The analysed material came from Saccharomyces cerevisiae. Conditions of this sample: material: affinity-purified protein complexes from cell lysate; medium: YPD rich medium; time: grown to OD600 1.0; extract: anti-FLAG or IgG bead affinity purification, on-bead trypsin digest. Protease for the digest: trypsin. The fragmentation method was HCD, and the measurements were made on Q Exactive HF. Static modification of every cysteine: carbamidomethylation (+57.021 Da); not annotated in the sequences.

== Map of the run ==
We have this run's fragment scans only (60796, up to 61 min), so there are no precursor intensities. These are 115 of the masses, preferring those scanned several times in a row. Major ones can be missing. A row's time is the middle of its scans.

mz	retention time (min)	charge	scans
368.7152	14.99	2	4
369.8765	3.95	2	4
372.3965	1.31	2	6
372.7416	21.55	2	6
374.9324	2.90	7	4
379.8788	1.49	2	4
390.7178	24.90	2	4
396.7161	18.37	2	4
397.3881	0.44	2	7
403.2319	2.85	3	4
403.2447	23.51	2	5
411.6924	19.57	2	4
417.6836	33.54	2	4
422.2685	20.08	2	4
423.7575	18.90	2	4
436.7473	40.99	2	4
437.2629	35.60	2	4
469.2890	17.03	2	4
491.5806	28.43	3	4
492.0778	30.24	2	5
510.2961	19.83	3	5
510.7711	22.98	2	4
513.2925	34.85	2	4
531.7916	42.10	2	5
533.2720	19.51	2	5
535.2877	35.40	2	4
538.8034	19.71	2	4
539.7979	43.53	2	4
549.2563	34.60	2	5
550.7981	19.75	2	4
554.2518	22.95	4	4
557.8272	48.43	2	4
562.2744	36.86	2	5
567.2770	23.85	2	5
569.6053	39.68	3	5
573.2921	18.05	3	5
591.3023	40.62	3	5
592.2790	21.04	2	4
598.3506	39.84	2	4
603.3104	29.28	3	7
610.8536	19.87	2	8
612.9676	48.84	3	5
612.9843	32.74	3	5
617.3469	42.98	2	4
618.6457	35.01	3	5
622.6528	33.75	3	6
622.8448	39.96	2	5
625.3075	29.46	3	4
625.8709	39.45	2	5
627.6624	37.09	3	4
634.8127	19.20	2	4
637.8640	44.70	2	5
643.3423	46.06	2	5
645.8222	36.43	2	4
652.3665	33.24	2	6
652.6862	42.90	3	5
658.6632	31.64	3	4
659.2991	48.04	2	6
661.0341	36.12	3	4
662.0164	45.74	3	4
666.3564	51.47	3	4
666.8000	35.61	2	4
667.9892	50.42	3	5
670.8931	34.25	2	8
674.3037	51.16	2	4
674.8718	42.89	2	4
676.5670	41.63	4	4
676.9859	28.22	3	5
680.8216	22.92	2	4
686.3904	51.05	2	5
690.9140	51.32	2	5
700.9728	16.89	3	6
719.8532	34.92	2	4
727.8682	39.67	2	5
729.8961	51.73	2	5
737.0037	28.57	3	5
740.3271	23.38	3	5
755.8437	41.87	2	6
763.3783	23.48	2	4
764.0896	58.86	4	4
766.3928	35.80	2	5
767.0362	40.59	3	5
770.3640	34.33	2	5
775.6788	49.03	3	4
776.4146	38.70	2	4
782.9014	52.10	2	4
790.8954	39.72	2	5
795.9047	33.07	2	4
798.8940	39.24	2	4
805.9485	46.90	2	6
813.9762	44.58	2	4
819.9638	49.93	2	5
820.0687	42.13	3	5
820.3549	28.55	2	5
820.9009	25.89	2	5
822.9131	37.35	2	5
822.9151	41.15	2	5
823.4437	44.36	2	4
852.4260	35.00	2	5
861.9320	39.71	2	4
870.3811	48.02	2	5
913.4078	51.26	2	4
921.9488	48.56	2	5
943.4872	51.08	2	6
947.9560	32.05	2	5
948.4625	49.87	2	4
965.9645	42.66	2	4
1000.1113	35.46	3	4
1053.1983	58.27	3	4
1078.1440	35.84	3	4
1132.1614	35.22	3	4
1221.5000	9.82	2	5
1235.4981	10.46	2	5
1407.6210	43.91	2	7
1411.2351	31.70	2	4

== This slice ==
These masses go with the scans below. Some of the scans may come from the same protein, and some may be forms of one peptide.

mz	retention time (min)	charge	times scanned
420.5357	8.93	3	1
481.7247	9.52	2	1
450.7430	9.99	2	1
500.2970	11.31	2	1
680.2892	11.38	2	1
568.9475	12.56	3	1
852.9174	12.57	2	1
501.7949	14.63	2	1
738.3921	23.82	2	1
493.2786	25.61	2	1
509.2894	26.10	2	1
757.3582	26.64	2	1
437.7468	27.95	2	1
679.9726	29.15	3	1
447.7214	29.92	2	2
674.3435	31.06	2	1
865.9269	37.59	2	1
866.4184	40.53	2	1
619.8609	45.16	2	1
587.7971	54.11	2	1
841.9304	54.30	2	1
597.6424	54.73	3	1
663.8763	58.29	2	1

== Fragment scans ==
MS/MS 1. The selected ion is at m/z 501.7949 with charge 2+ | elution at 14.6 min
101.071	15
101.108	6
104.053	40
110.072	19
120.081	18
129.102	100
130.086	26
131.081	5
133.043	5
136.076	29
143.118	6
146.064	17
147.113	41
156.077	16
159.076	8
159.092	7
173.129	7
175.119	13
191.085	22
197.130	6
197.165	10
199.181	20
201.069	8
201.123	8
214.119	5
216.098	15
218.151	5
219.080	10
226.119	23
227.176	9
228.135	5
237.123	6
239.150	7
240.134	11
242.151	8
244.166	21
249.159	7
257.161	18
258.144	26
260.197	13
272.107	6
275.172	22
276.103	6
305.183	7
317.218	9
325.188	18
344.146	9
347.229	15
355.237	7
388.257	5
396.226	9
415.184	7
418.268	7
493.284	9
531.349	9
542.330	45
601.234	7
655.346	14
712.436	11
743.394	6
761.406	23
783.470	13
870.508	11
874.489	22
Labelled peaks:
147.113	y1
260.197	y2
347.229	y3
418.268	y4
531.349	y5
761.406	y7
874.489	y8
743.394	b7
129.102	y1-H2O
130.086	y1-NH3
201.123	y4-NH3++
101.108	a1
493.284	p-NH3++
Top hit: KLDDLASLK 0.99
From: N-terminal acetyltransferase A complex subunit NAT1 (NAT1, P12945)

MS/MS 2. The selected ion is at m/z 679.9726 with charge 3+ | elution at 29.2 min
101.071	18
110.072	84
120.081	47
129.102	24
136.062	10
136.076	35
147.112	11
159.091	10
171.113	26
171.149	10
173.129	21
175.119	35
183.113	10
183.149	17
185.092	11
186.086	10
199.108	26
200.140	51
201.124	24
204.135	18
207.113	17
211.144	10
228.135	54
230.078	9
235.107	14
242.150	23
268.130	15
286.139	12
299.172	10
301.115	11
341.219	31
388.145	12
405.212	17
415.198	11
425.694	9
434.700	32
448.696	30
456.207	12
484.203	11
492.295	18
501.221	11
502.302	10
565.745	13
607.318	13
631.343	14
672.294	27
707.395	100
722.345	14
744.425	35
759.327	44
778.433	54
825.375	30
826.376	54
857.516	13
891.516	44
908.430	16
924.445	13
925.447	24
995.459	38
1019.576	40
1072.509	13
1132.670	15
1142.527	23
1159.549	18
Labelled peaks:
175.119	y1
492.295	y4
607.318	y5
722.345	y6
908.430	y7
995.459	y8
1142.527	y9
672.294	b6
759.327	b7
448.696	b8++
565.745	b10++
110.072	H immonium
120.081	F immonium
159.091	W immonium
Top hit: RPESSDSHFSWDDFVAR 0.99
From: Methionine--tRNA ligase, cytoplasmic (MES1, P00958)

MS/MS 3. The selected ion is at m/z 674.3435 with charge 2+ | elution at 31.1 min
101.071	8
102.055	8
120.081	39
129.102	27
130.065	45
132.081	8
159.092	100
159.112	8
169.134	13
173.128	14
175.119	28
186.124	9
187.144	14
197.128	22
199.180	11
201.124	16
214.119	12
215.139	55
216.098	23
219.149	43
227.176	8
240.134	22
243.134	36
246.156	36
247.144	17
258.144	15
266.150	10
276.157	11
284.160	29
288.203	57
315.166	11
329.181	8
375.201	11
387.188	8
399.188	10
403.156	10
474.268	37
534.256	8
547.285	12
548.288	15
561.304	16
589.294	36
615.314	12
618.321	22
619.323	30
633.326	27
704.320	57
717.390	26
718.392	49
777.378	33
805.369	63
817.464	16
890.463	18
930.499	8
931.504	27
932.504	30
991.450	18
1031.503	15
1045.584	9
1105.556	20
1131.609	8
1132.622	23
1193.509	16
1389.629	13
Labelled peaks:
276.157	y2
561.304	y4
777.378	y6
890.463	y7
1105.556	y9
243.134	b2
129.102	y1-H2O
258.144	y2-H2O
215.139	a2
329.181	int(SQI)
101.071	Q immonium
102.055	E immonium
159.092	W immonium
Top hit: LESQISEWVEK 0.99
From: Methionine--tRNA ligase, cytoplasmic (MES1, P00958)

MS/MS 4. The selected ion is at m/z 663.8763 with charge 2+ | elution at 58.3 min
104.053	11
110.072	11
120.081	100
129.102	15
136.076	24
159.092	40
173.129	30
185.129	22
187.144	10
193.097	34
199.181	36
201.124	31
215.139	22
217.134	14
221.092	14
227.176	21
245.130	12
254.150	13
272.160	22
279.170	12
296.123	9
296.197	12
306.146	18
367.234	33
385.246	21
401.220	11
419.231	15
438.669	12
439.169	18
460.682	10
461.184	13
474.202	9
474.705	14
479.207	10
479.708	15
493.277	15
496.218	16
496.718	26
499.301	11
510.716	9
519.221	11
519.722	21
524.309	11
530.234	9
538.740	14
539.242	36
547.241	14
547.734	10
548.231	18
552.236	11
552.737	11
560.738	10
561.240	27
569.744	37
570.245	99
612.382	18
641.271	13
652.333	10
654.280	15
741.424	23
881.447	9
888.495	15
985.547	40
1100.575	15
Labelled peaks:
499.301	y4
612.382	y5
741.424	y6
888.495	y7
985.547	y8
493.277	y8++
1100.575	y9
227.176	b2
199.181	a2
120.081	F immonium
Top hit: LLDPFELINPR 0.99
From: Methionine--tRNA ligase, cytoplasmic (MES1, P00958)

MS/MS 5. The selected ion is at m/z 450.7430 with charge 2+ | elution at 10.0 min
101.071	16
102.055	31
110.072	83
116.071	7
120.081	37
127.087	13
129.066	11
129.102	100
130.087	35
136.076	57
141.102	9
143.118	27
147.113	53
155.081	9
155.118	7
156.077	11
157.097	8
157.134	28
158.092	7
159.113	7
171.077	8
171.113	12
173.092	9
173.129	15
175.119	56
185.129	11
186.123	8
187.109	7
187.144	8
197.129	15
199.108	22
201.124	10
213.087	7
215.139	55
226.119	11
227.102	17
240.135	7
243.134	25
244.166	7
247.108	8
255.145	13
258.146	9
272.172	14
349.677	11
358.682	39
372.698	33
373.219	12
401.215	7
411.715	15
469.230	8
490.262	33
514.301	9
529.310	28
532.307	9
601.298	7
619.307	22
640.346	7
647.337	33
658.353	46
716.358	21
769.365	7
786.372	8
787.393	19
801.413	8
Labelled peaks:
175.119	y1
272.172	y2
373.219	y3
529.310	y5
658.353	y6
787.393	y7
243.134	b2
158.092	y1-NH3
255.145	y2-NH3
640.346	y6-H2O
215.139	a2
240.135	int(GVT-H2O)
258.146	int(GVT)
102.055	E immonium
Top hit: LEEGVTPR 0.99
From: Methionine--tRNA ligase, cytoplasmic (MES1, P00958)

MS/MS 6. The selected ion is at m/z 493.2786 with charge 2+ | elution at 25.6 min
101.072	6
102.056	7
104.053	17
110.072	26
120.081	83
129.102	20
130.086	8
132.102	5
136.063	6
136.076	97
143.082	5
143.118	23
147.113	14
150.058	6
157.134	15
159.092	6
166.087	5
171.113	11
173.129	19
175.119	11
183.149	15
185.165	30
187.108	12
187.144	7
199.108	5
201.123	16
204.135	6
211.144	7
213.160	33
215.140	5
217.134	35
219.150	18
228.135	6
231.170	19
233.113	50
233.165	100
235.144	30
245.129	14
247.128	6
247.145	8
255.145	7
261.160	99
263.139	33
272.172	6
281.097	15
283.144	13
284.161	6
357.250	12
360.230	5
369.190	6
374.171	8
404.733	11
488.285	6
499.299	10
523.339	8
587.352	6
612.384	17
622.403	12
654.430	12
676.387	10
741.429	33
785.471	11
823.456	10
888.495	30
Against scan 4, the neutral mass is about 341.20 Da lighter. The peaks in common include scan 4's y4, y5, y6 and y7.
Labelled peaks:
175.119	y1
272.172	y2
499.299	y4
612.384	y5
741.429	y6
888.495	y7
245.129	b2
374.171	b3
255.145	y2-NH3
369.190	y3-NH3
217.134	a2
102.056	E immonium
120.081	F immonium
Top hit: PFELINPR 0.95
From: Methionine--tRNA ligase, cytoplasmic (MES1, P00958)

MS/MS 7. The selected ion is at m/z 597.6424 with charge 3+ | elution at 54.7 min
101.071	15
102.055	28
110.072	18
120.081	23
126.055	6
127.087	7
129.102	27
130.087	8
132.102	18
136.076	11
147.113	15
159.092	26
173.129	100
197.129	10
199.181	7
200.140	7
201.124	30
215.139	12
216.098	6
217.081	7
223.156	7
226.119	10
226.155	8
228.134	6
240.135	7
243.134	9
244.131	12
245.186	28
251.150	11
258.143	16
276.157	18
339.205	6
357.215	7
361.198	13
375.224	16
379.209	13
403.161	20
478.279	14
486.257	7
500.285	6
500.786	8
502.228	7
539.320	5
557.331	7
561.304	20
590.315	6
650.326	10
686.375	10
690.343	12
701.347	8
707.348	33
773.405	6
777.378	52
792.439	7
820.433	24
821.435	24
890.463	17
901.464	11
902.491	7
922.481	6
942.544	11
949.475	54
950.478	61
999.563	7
Relative to scan 3, the neutral mass is about 443.23 Da heavier. Recurring here: that scan's y2, y4, y6 and y7. Shifted by that mass: scan 3's b2 to 686.375 (b6 here).
Labelled peaks:
147.113	y1
276.157	y2
375.224	y3
561.304	y4
690.343	y5
777.378	y6
890.463	y7
201.124	b2
557.331	b5
686.375	b6
773.405	b7
901.464	b8
129.102	y1-H2O
130.087	y1-NH3
258.143	y2-H2O
357.215	y3-H2O
539.320	b5-H2O
173.129	a2
403.161	int(SEW)
486.257	int(DKLE)
502.228	int(SEWV)
101.071	Q immonium
102.055	E immonium
159.092	W immonium
Top hit: SLDKLESQISEWVEK 0.99
From: Methionine--tRNA ligase, cytoplasmic (MES1, P00958)

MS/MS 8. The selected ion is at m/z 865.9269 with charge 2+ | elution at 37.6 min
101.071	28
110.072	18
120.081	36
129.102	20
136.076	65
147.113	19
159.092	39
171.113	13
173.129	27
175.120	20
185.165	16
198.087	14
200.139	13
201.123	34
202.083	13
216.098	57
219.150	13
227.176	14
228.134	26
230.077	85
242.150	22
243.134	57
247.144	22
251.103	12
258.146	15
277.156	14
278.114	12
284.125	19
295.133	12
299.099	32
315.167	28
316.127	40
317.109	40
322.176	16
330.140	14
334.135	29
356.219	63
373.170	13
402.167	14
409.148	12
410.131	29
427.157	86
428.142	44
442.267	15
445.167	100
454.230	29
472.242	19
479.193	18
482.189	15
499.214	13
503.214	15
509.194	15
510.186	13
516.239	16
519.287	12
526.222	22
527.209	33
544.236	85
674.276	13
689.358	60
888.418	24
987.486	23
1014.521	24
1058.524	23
Labelled peaks:
175.120	y1
888.418	y8
987.486	y9
1058.524	y10
101.071	Q immonium
159.092	W immonium
Top hit: ANWTSLAVAQDVNGER 0.75
From: N-terminal acetyltransferase A complex subunit NAT1 (NAT1, P12945), if the peptide is right

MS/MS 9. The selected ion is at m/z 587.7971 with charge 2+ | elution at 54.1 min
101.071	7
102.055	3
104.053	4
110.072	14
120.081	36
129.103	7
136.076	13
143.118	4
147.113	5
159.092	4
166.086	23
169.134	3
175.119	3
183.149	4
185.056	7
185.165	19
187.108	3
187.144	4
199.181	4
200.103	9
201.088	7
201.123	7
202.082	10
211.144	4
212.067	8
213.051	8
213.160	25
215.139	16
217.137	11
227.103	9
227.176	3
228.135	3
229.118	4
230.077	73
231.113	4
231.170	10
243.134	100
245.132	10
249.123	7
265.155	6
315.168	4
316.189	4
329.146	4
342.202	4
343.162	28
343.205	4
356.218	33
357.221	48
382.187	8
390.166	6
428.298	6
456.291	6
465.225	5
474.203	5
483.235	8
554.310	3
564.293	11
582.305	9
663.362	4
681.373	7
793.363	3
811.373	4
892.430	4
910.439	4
Labelled peaks:
166.086	y1
265.155	y2
230.077	b2
329.146	b3
811.373	b7
910.439	b8
212.067	b2-H2O
213.051	b2-NH3
793.363	b7-H2O
892.430	b8-H2O
202.082	a2
382.187	int(PFH)
483.235	int(PFHT)
582.305	int(PFHTV)
681.373	int(PFHTVV)
110.072	H immonium
120.081	F immonium
Top hit: DNVPFHTVVF 0.98
From: Methionine--tRNA ligase, cytoplasmic (MES1, P00958)

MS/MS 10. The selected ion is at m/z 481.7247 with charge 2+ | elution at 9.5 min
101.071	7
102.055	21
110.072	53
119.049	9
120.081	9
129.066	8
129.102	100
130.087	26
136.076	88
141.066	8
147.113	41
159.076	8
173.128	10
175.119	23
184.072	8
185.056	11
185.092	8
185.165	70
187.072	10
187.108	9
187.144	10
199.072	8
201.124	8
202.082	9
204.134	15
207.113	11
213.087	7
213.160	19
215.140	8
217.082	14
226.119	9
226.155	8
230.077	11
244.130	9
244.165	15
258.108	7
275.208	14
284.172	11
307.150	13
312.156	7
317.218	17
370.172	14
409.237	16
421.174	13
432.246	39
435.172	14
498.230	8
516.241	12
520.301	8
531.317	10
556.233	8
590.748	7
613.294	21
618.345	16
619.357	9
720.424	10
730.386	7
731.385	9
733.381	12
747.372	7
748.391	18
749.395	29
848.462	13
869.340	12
Labelled peaks:
147.113	y1
317.218	y3
432.246	y4
531.317	y5
618.345	y6
230.077	b2
129.102	y1-H2O
130.087	y1-NH3
202.082	a2
Top hit: NDDSVN[Deamidated]GIK 0.99
From: N-terminal acetyltransferase A complex subunit NAT1 (NAT1, P12945)

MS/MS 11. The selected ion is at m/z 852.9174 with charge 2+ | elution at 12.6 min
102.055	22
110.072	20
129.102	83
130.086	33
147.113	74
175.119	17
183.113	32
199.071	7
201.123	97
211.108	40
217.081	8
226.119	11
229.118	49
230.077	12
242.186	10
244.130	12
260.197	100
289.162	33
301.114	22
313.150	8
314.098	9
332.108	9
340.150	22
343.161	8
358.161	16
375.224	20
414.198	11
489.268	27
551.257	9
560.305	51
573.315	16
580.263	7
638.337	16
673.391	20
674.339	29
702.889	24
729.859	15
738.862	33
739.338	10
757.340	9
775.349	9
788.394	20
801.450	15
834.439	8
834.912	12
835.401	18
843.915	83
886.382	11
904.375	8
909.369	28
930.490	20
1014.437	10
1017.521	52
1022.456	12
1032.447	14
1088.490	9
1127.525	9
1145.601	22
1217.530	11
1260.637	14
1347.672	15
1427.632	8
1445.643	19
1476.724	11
Labelled peaks:
147.113	y1
260.197	y2
375.224	y3
489.268	y4
560.305	y5
673.391	y6
801.450	y7
930.490	y8
1017.521	y9
1145.601	y10
573.315	y10++
1260.637	y11
1347.672	y12
674.339	y12++
1476.724	y13
738.862	y13++
788.394	y14++
229.118	b2
358.161	b3
775.349	b7
1032.447	b9
1445.643	b13
129.102	y1-H2O
130.086	y1-NH3
242.186	y2-H2O
729.859	y13-H2O++
211.108	b2-H2O
340.150	b3-H2O
757.340	b7-H2O
886.382	b8-H2O
1014.437	b9-H2O
1127.525	b10-H2O
1427.632	b13-H2O
102.055	a1
201.123	a2
843.915	p-H2O++
199.071	int(ES-H2O)
217.081	int(ES)
230.077	int(ND)
244.130	int(DK)
301.114	int(AND)
314.098	int(ESD-H2O)
332.108	int(ESD)
343.161	int(NDI)
414.198	int(IAND)
Top hit: EVESDKSEQIANDIK 0.99
From: N-terminal acetyltransferase A complex subunit NAT1 (NAT1, P12945)

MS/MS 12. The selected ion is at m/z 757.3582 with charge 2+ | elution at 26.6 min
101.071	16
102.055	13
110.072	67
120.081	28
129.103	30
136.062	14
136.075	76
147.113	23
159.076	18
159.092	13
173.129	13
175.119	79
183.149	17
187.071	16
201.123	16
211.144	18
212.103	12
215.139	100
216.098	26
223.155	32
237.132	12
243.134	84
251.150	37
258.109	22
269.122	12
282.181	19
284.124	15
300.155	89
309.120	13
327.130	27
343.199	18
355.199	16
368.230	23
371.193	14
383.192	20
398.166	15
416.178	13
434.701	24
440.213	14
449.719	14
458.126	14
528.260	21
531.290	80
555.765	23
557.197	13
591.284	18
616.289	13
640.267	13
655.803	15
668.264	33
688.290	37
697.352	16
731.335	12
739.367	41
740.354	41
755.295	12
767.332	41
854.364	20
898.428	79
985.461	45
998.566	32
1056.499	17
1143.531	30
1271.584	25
Labelled peaks:
368.230	y3
528.260	y4
688.290	y5
898.428	y7
449.719	y7++
985.461	y8
1056.499	y9
1143.531	y10
1271.584	y12
243.134	b2
300.155	b3
371.193	b4
616.289	b7
440.213	b5-H2O
215.139	a2
343.199	a4
216.098	int(GAS)
258.109	int(EGA)
458.126	int(CCH)
557.197	int(CCHV)
668.264	int(PICCH)
767.332	int(PICCHV)
102.055	E immonium
110.072	H immonium
Top hit: IEGASASPICCHVL 0.99
From: N-terminal acetyltransferase A complex subunit NAT1 (NAT1, P12945)

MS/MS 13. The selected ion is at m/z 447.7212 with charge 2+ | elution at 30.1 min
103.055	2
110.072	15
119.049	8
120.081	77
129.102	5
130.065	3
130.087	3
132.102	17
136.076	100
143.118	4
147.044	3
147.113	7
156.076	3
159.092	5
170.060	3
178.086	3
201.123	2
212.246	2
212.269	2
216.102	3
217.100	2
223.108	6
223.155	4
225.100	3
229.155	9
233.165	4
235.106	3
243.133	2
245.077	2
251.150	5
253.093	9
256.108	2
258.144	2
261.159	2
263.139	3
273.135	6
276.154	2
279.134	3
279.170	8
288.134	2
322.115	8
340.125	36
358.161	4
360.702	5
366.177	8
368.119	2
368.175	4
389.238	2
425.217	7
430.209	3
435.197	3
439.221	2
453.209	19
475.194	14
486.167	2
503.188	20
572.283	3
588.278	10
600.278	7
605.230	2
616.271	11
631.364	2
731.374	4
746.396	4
Labelled peaks:
132.102	y1
279.170	y2
731.374	y6
503.188	b4
616.271	b5
261.159	y2-H2O
223.108	a2
475.194	a4
588.278	a5
223.155	int(HI-CO)
225.100	int(DH-CO)
251.150	int(HI)
253.093	int(DH)
322.115	int(SDH-H2O)
340.125	int(SDH)
366.177	int(DHI)
453.209	int(SDHI)
110.072	H immonium
120.081	F immonium
136.076	Y immonium
Top hit: YSDHIFL 0.30
From: Methionine--tRNA ligase, cytoplasmic (MES1, P00958), if the peptide is right

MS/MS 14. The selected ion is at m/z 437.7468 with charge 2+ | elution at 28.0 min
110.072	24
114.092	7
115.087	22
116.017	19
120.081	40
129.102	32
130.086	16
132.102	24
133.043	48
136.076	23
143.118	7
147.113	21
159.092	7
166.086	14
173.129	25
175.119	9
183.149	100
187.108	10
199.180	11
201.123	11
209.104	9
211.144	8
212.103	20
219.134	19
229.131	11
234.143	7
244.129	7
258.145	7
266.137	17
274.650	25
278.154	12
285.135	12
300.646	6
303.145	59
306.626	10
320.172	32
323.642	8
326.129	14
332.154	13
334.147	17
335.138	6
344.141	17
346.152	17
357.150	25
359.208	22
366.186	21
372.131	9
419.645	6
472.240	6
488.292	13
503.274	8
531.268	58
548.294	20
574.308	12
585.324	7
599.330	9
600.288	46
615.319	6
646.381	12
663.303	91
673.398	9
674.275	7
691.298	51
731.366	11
Labelled peaks:
132.102	y1
219.134	y2
472.240	b4
585.324	b5
114.092	y1-H2O
201.123	y2-H2O
320.172	b6-NH3++
Top hit: KLDDLASL 0.45; or LDDLASLK 0.30
From: N-terminal acetyltransferase A complex subunit NAT1 (NAT1, P12945), if the peptide is right

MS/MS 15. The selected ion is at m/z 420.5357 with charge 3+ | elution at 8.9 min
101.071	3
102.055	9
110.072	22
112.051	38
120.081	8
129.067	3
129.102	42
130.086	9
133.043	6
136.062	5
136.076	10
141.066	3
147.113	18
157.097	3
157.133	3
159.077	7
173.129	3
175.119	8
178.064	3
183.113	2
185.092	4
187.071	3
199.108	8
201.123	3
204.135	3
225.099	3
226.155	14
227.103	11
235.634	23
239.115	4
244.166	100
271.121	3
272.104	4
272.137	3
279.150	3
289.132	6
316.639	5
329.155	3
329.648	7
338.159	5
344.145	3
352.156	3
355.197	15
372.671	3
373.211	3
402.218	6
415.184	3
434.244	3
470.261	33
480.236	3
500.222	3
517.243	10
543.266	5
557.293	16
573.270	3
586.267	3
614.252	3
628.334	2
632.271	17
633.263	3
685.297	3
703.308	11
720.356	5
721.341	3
Labelled peaks:
147.113	y1
244.166	y2
373.211	y3
470.261	y4
235.634	y4++
557.293	y5
279.150	y5++
628.334	y6
289.132	b2
402.218	b3
517.243	b4
632.271	b5
316.639	b5++
703.308	b6
352.156	b6++
129.102	y1-H2O
130.086	y1-NH3
226.155	y2-H2O
355.197	y3-H2O
271.121	b2-H2O
272.104	b2-NH3
500.222	b4-NH3
685.297	b6-H2O
133.043	a1
141.066	int(AS-H2O)
157.097	int(SP-CO)
159.077	int(AS)
185.092	int(SP)
187.071	int(DA)
199.108	int(PE-CO)
227.103	int(PE)
344.145	int(LDD)
415.184	int(LDDA)
102.055	E immonium
Top hit: CKLDDASPEPK 0.99
From: Methionine--tRNA ligase, cytoplasmic (MES1, P00958)

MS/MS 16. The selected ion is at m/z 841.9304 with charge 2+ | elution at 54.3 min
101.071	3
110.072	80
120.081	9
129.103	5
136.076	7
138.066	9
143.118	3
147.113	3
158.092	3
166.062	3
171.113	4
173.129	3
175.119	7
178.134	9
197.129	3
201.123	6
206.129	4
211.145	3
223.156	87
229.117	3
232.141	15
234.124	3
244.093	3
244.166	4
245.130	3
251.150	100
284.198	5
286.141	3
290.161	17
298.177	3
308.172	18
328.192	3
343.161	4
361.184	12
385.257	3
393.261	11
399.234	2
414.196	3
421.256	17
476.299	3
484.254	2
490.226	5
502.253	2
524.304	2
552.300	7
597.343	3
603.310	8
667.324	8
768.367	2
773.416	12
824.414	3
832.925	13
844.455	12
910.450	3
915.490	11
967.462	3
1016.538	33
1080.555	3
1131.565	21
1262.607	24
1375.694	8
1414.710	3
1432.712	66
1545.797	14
Labelled peaks:
175.119	y1
232.141	y2
361.184	y3
490.226	y4
603.310	y5
773.416	y7
844.455	y8
915.490	y9
1016.538	y10
1131.565	y11
1262.607	y12
1375.694	y13
1432.712	y14
1545.797	y15
251.150	b2
308.172	b3
421.256	b4
552.300	b5
667.324	b6
768.367	b7
910.450	b9
967.462	b10
1080.555	b11
158.092	y1-NH3
1414.710	y14-H2O
290.161	b3-H2O
223.156	a2
393.261	a4
524.304	a5
832.925	p-H2O++
143.118	int(LG-CO)
171.113	int(LG)
245.130	int(LM)
284.198	int(LGL)
110.072	H immonium
Top hit: HLGLMDTAAGILEEGR 0.99
From: N-terminal acetyltransferase A complex subunit NAT1 (NAT1, P12945)

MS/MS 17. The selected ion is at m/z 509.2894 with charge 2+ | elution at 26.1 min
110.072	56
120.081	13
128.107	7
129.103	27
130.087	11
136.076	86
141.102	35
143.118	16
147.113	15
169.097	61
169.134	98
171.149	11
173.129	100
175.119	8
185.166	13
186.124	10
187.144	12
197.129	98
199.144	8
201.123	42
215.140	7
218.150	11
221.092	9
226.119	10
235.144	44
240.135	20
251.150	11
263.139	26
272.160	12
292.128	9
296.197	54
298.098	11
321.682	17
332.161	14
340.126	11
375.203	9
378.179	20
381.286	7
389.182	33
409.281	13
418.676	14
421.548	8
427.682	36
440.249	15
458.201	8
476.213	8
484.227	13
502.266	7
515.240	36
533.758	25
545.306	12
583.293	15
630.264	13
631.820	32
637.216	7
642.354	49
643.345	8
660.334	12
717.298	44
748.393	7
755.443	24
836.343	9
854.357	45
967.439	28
Labelled peaks:
175.119	y1
545.306	y4
642.354	y5
321.682	y5++
755.443	y6
263.139	b2
235.144	a2
136.076	Y immonium
Top hit: YVLPQLER 0.65
From: N-terminal acetyltransferase A complex subunit NAT1 (NAT1, P12945), if the peptide is right

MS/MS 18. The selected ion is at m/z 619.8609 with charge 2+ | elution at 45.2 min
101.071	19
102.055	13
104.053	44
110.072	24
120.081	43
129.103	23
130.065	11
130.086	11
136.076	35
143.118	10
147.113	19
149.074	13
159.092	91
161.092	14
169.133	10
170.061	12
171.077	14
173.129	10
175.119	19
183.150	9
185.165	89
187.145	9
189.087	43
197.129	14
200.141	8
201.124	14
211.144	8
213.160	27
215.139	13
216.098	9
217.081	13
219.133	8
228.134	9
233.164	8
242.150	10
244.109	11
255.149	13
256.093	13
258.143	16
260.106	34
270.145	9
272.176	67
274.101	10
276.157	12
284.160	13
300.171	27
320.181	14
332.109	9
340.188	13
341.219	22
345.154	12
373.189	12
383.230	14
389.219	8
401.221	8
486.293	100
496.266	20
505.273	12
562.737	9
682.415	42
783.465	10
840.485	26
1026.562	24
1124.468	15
Labelled peaks:
147.113	y1
276.157	y2
486.293	y4
682.415	y6
783.465	y7
840.485	y8
1026.562	y9
213.160	b2
129.103	y1-H2O
130.086	y1-NH3
258.143	y2-H2O
383.230	y7-H2O++
505.273	y9-NH3++
185.165	a2
340.188	int(PLE)
345.154	int(WGT)
102.055	E immonium
159.092	W immonium
Top hit: LVWGTPVPLEK 0.99
From: Methionine--tRNA ligase, cytoplasmic (MES1, P00958)

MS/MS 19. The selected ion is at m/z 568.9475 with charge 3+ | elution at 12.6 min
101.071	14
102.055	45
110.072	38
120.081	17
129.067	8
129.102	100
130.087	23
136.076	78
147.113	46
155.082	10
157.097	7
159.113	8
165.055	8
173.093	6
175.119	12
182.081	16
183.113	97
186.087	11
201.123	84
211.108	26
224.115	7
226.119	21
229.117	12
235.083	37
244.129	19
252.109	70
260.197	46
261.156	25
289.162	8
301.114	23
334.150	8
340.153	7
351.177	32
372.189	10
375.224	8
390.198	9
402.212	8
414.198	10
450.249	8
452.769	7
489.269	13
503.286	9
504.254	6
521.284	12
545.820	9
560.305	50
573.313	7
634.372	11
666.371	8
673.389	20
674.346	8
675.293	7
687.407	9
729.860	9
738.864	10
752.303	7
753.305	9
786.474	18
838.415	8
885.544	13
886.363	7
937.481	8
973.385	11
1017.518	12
The same neutral mass as scan 11, in a different charge state and at about the same time. Shared peaks include scan 11's y3, y4, y5, y6, y9, y10++, y12++ and y13++.
Labelled peaks:
147.113	y1
260.197	y2
375.224	y3
489.269	y4
560.305	y5
673.389	y6
1017.518	y9
573.313	y10++
674.346	y12++
738.864	y13++
229.117	b2
129.102	y1-H2O
130.087	y1-NH3
729.860	y13-H2O++
211.108	b2-H2O
340.153	b3-H2O
102.055	a1
201.123	a2
301.114	int(AND)
414.198	int(IAND)
101.071	Q immonium
Top hit: EVESDKSEQIANDIK 0.99
From: N-terminal acetyltransferase A complex subunit NAT1 (NAT1, P12945)

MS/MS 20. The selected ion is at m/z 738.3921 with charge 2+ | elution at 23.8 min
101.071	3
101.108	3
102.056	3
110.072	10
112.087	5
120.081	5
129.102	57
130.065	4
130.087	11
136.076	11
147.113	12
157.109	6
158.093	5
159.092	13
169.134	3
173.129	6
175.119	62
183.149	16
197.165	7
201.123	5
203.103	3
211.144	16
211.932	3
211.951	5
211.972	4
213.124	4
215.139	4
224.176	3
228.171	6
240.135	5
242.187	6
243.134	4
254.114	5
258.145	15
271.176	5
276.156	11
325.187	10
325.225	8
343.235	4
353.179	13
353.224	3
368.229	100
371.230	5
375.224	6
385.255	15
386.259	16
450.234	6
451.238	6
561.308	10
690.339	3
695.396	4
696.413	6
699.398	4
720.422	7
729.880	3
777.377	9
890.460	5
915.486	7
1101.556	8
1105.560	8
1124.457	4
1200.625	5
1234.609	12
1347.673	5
Relative to scan 3, the neutral mass is about 128.10 Da heavier. Recurring here: scan 3's y2, y4, y6, y7 and y9. Shifted by that mass: that scan's b2 to 371.230 (b3 here).
Labelled peaks:
147.113	y1
276.156	y2
375.224	y3
561.308	y4
690.339	y5
777.377	y6
890.460	y7
1105.560	y9
1234.609	y10
1347.673	y11
242.187	b2
371.230	b3
699.398	b6
915.486	b8
1101.556	b9
1200.625	b10
129.102	y1-H2O
130.087	y1-NH3
258.145	y2-H2O
224.176	b2-H2O
353.224	b3-H2O
101.108	a1
343.235	a3
729.880	p-NH3++
101.071	Q immonium
102.056	E immonium
159.092	W immonium
Top hit: KLESQISEWVEK 0.99
From: Methionine--tRNA ligase, cytoplasmic (MES1, P00958)

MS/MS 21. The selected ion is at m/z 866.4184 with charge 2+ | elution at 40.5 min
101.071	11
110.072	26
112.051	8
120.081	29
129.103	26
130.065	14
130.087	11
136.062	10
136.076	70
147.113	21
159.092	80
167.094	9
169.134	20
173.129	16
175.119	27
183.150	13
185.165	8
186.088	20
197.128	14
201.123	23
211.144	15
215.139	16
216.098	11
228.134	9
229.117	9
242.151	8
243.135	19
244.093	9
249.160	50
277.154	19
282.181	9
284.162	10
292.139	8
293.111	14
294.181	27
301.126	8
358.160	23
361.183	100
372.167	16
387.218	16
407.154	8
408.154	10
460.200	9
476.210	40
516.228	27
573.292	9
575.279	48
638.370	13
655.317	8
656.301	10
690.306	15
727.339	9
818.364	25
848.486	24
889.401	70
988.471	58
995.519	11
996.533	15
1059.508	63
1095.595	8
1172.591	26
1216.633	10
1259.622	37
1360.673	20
Labelled peaks:
175.119	y1
361.183	y3
476.210	y4
575.279	y5
690.306	y6
818.364	y7
889.401	y8
988.471	y9
1059.508	y10
1172.591	y11
1259.622	y12
1360.673	y13
186.088	b2
372.167	b3
655.317	b6-H2O
656.301	b6-NH3
727.339	b7-NH3
173.129	int(SL-CO)
201.123	int(SL)
216.098	int(QD-CO)
242.151	int(AVA)
244.093	int(QD)
101.071	Q immonium
159.092	W immonium
Top hit: ANWTSLAVAQDVN[Deamidated]GER 0.99
From: N-terminal acetyltransferase A complex subunit NAT1 (NAT1, P12945)

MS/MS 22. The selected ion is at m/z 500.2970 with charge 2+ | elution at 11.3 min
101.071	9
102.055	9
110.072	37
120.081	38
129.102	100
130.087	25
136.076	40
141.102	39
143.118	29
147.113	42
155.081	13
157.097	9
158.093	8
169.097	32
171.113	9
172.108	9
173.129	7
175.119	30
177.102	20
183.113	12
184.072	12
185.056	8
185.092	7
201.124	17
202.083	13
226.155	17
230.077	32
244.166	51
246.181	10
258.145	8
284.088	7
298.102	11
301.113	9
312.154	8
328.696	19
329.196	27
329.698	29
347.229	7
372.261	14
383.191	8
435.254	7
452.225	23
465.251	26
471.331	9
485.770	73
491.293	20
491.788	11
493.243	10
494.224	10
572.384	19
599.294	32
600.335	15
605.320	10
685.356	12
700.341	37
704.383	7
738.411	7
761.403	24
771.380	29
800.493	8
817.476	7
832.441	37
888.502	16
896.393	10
Labelled peaks:
147.113	y1
244.166	y2
372.261	y3
471.331	y4
572.384	y5
800.493	y7
129.102	y1-H2O
130.087	y1-NH3
226.155	y2-H2O
298.102	b3-NH3
738.411	b7-H2O
101.071	a1
172.108	a2
491.293	p-H2O++
491.788	p-NH3++
Top hit: QADLTVKPK 0.99
From: Methionine--tRNA ligase, cytoplasmic (MES1, P00958)

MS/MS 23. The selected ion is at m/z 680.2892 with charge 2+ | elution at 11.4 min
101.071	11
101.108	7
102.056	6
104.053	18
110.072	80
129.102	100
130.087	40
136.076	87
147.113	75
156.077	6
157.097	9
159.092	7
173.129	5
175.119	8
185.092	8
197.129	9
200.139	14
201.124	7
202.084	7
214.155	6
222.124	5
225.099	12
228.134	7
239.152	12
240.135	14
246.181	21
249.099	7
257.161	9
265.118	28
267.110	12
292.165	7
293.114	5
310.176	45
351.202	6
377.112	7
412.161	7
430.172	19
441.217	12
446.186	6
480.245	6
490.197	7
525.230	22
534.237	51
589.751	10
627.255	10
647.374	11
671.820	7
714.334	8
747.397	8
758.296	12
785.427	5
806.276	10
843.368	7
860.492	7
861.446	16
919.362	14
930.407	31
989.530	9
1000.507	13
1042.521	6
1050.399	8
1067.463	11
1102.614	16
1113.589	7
Labelled peaks:
147.113	y1
310.176	y2
441.217	y3
714.334	y5
843.368	y6
930.407	y7
1067.463	y8
534.237	y8++
293.114	b2
430.172	b3
806.276	b6
919.362	b7
1050.399	b8
129.102	y1-H2O
130.087	y1-NH3
292.165	y2-H2O
525.230	y8-H2O++
589.751	y9-H2O++
412.161	b3-H2O
265.118	a2
225.099	int(HS)
249.099	int(EH-H2O)
267.110	int(EH)
377.112	int(SEC)
490.197	int(SECL)
101.108	K immonium
102.056	E immonium
104.053	M immonium
110.072	H immonium
136.076	Y immonium
Top hit: YEHSECLMYK 0.99
From: N-terminal acetyltransferase A complex subunit NAT1 (NAT1, P12945)

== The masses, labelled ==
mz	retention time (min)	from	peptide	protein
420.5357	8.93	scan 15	CKLDDASPEPK	MES1
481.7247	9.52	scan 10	NDDSVN[Deamidated]GIK	NAT1
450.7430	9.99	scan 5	LEEGVTPR	MES1
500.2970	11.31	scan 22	QADLTVKPK	MES1
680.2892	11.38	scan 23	YEHSECLMYK	NAT1
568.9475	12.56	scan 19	EVESDKSEQIANDIK	NAT1
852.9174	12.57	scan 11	EVESDKSEQIANDIK	NAT1
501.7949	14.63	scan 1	KLDDLASLK	NAT1
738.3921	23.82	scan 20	KLESQISEWVEK	MES1
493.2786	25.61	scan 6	PFELINPR	MES1
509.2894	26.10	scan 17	YVLPQLER (uncertain)	NAT1, if the peptide is right
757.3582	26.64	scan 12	IEGASASPICCHVL	NAT1
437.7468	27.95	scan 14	KLDDLASL (only a guess)	NAT1, if the peptide is right
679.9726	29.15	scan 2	RPESSDSHFSWDDFVAR	MES1
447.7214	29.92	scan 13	YSDHIFL (only a guess)	MES1, if the peptide is right
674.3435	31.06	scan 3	LESQISEWVEK	MES1
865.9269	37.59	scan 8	ANWTSLAVAQDVNGER (uncertain)	NAT1, if the peptide is right
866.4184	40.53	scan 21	ANWTSLAVAQDVN[Deamidated]GER	NAT1
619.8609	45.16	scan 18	LVWGTPVPLEK	MES1
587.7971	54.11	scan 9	DNVPFHTVVF	MES1
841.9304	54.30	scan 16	HLGLMDTAAGILEEGR	NAT1
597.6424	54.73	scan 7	SLDKLESQISEWVEK	MES1
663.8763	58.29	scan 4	LLDPFELINPR	MES1

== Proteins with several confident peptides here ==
- Scans 1, 10, 11, 12, 16, 19, 21 and 23: 7 peptides of N-terminal acetyltransferase A complex subunit NAT1 (NAT1, P12945). These scans cover residues 84-97, 160-175, 199-208, 430-445, 481-489, 517-525 and 527-541 of its 854 residues. Scans 8, 14 and 17 may belong here too.
- Scans 2, 3, 4, 5, 6, 7, 9, 15, 18, 20 and 22: 11 peptides of Methionine--tRNA ligase, cytoplasmic (MES1, P00958). These scans cover residues 177-185, 255-262, 356-377, 385-399, 431-441, 487-496 and 557-573 of its 751 residues. Scan 13 may belong here too.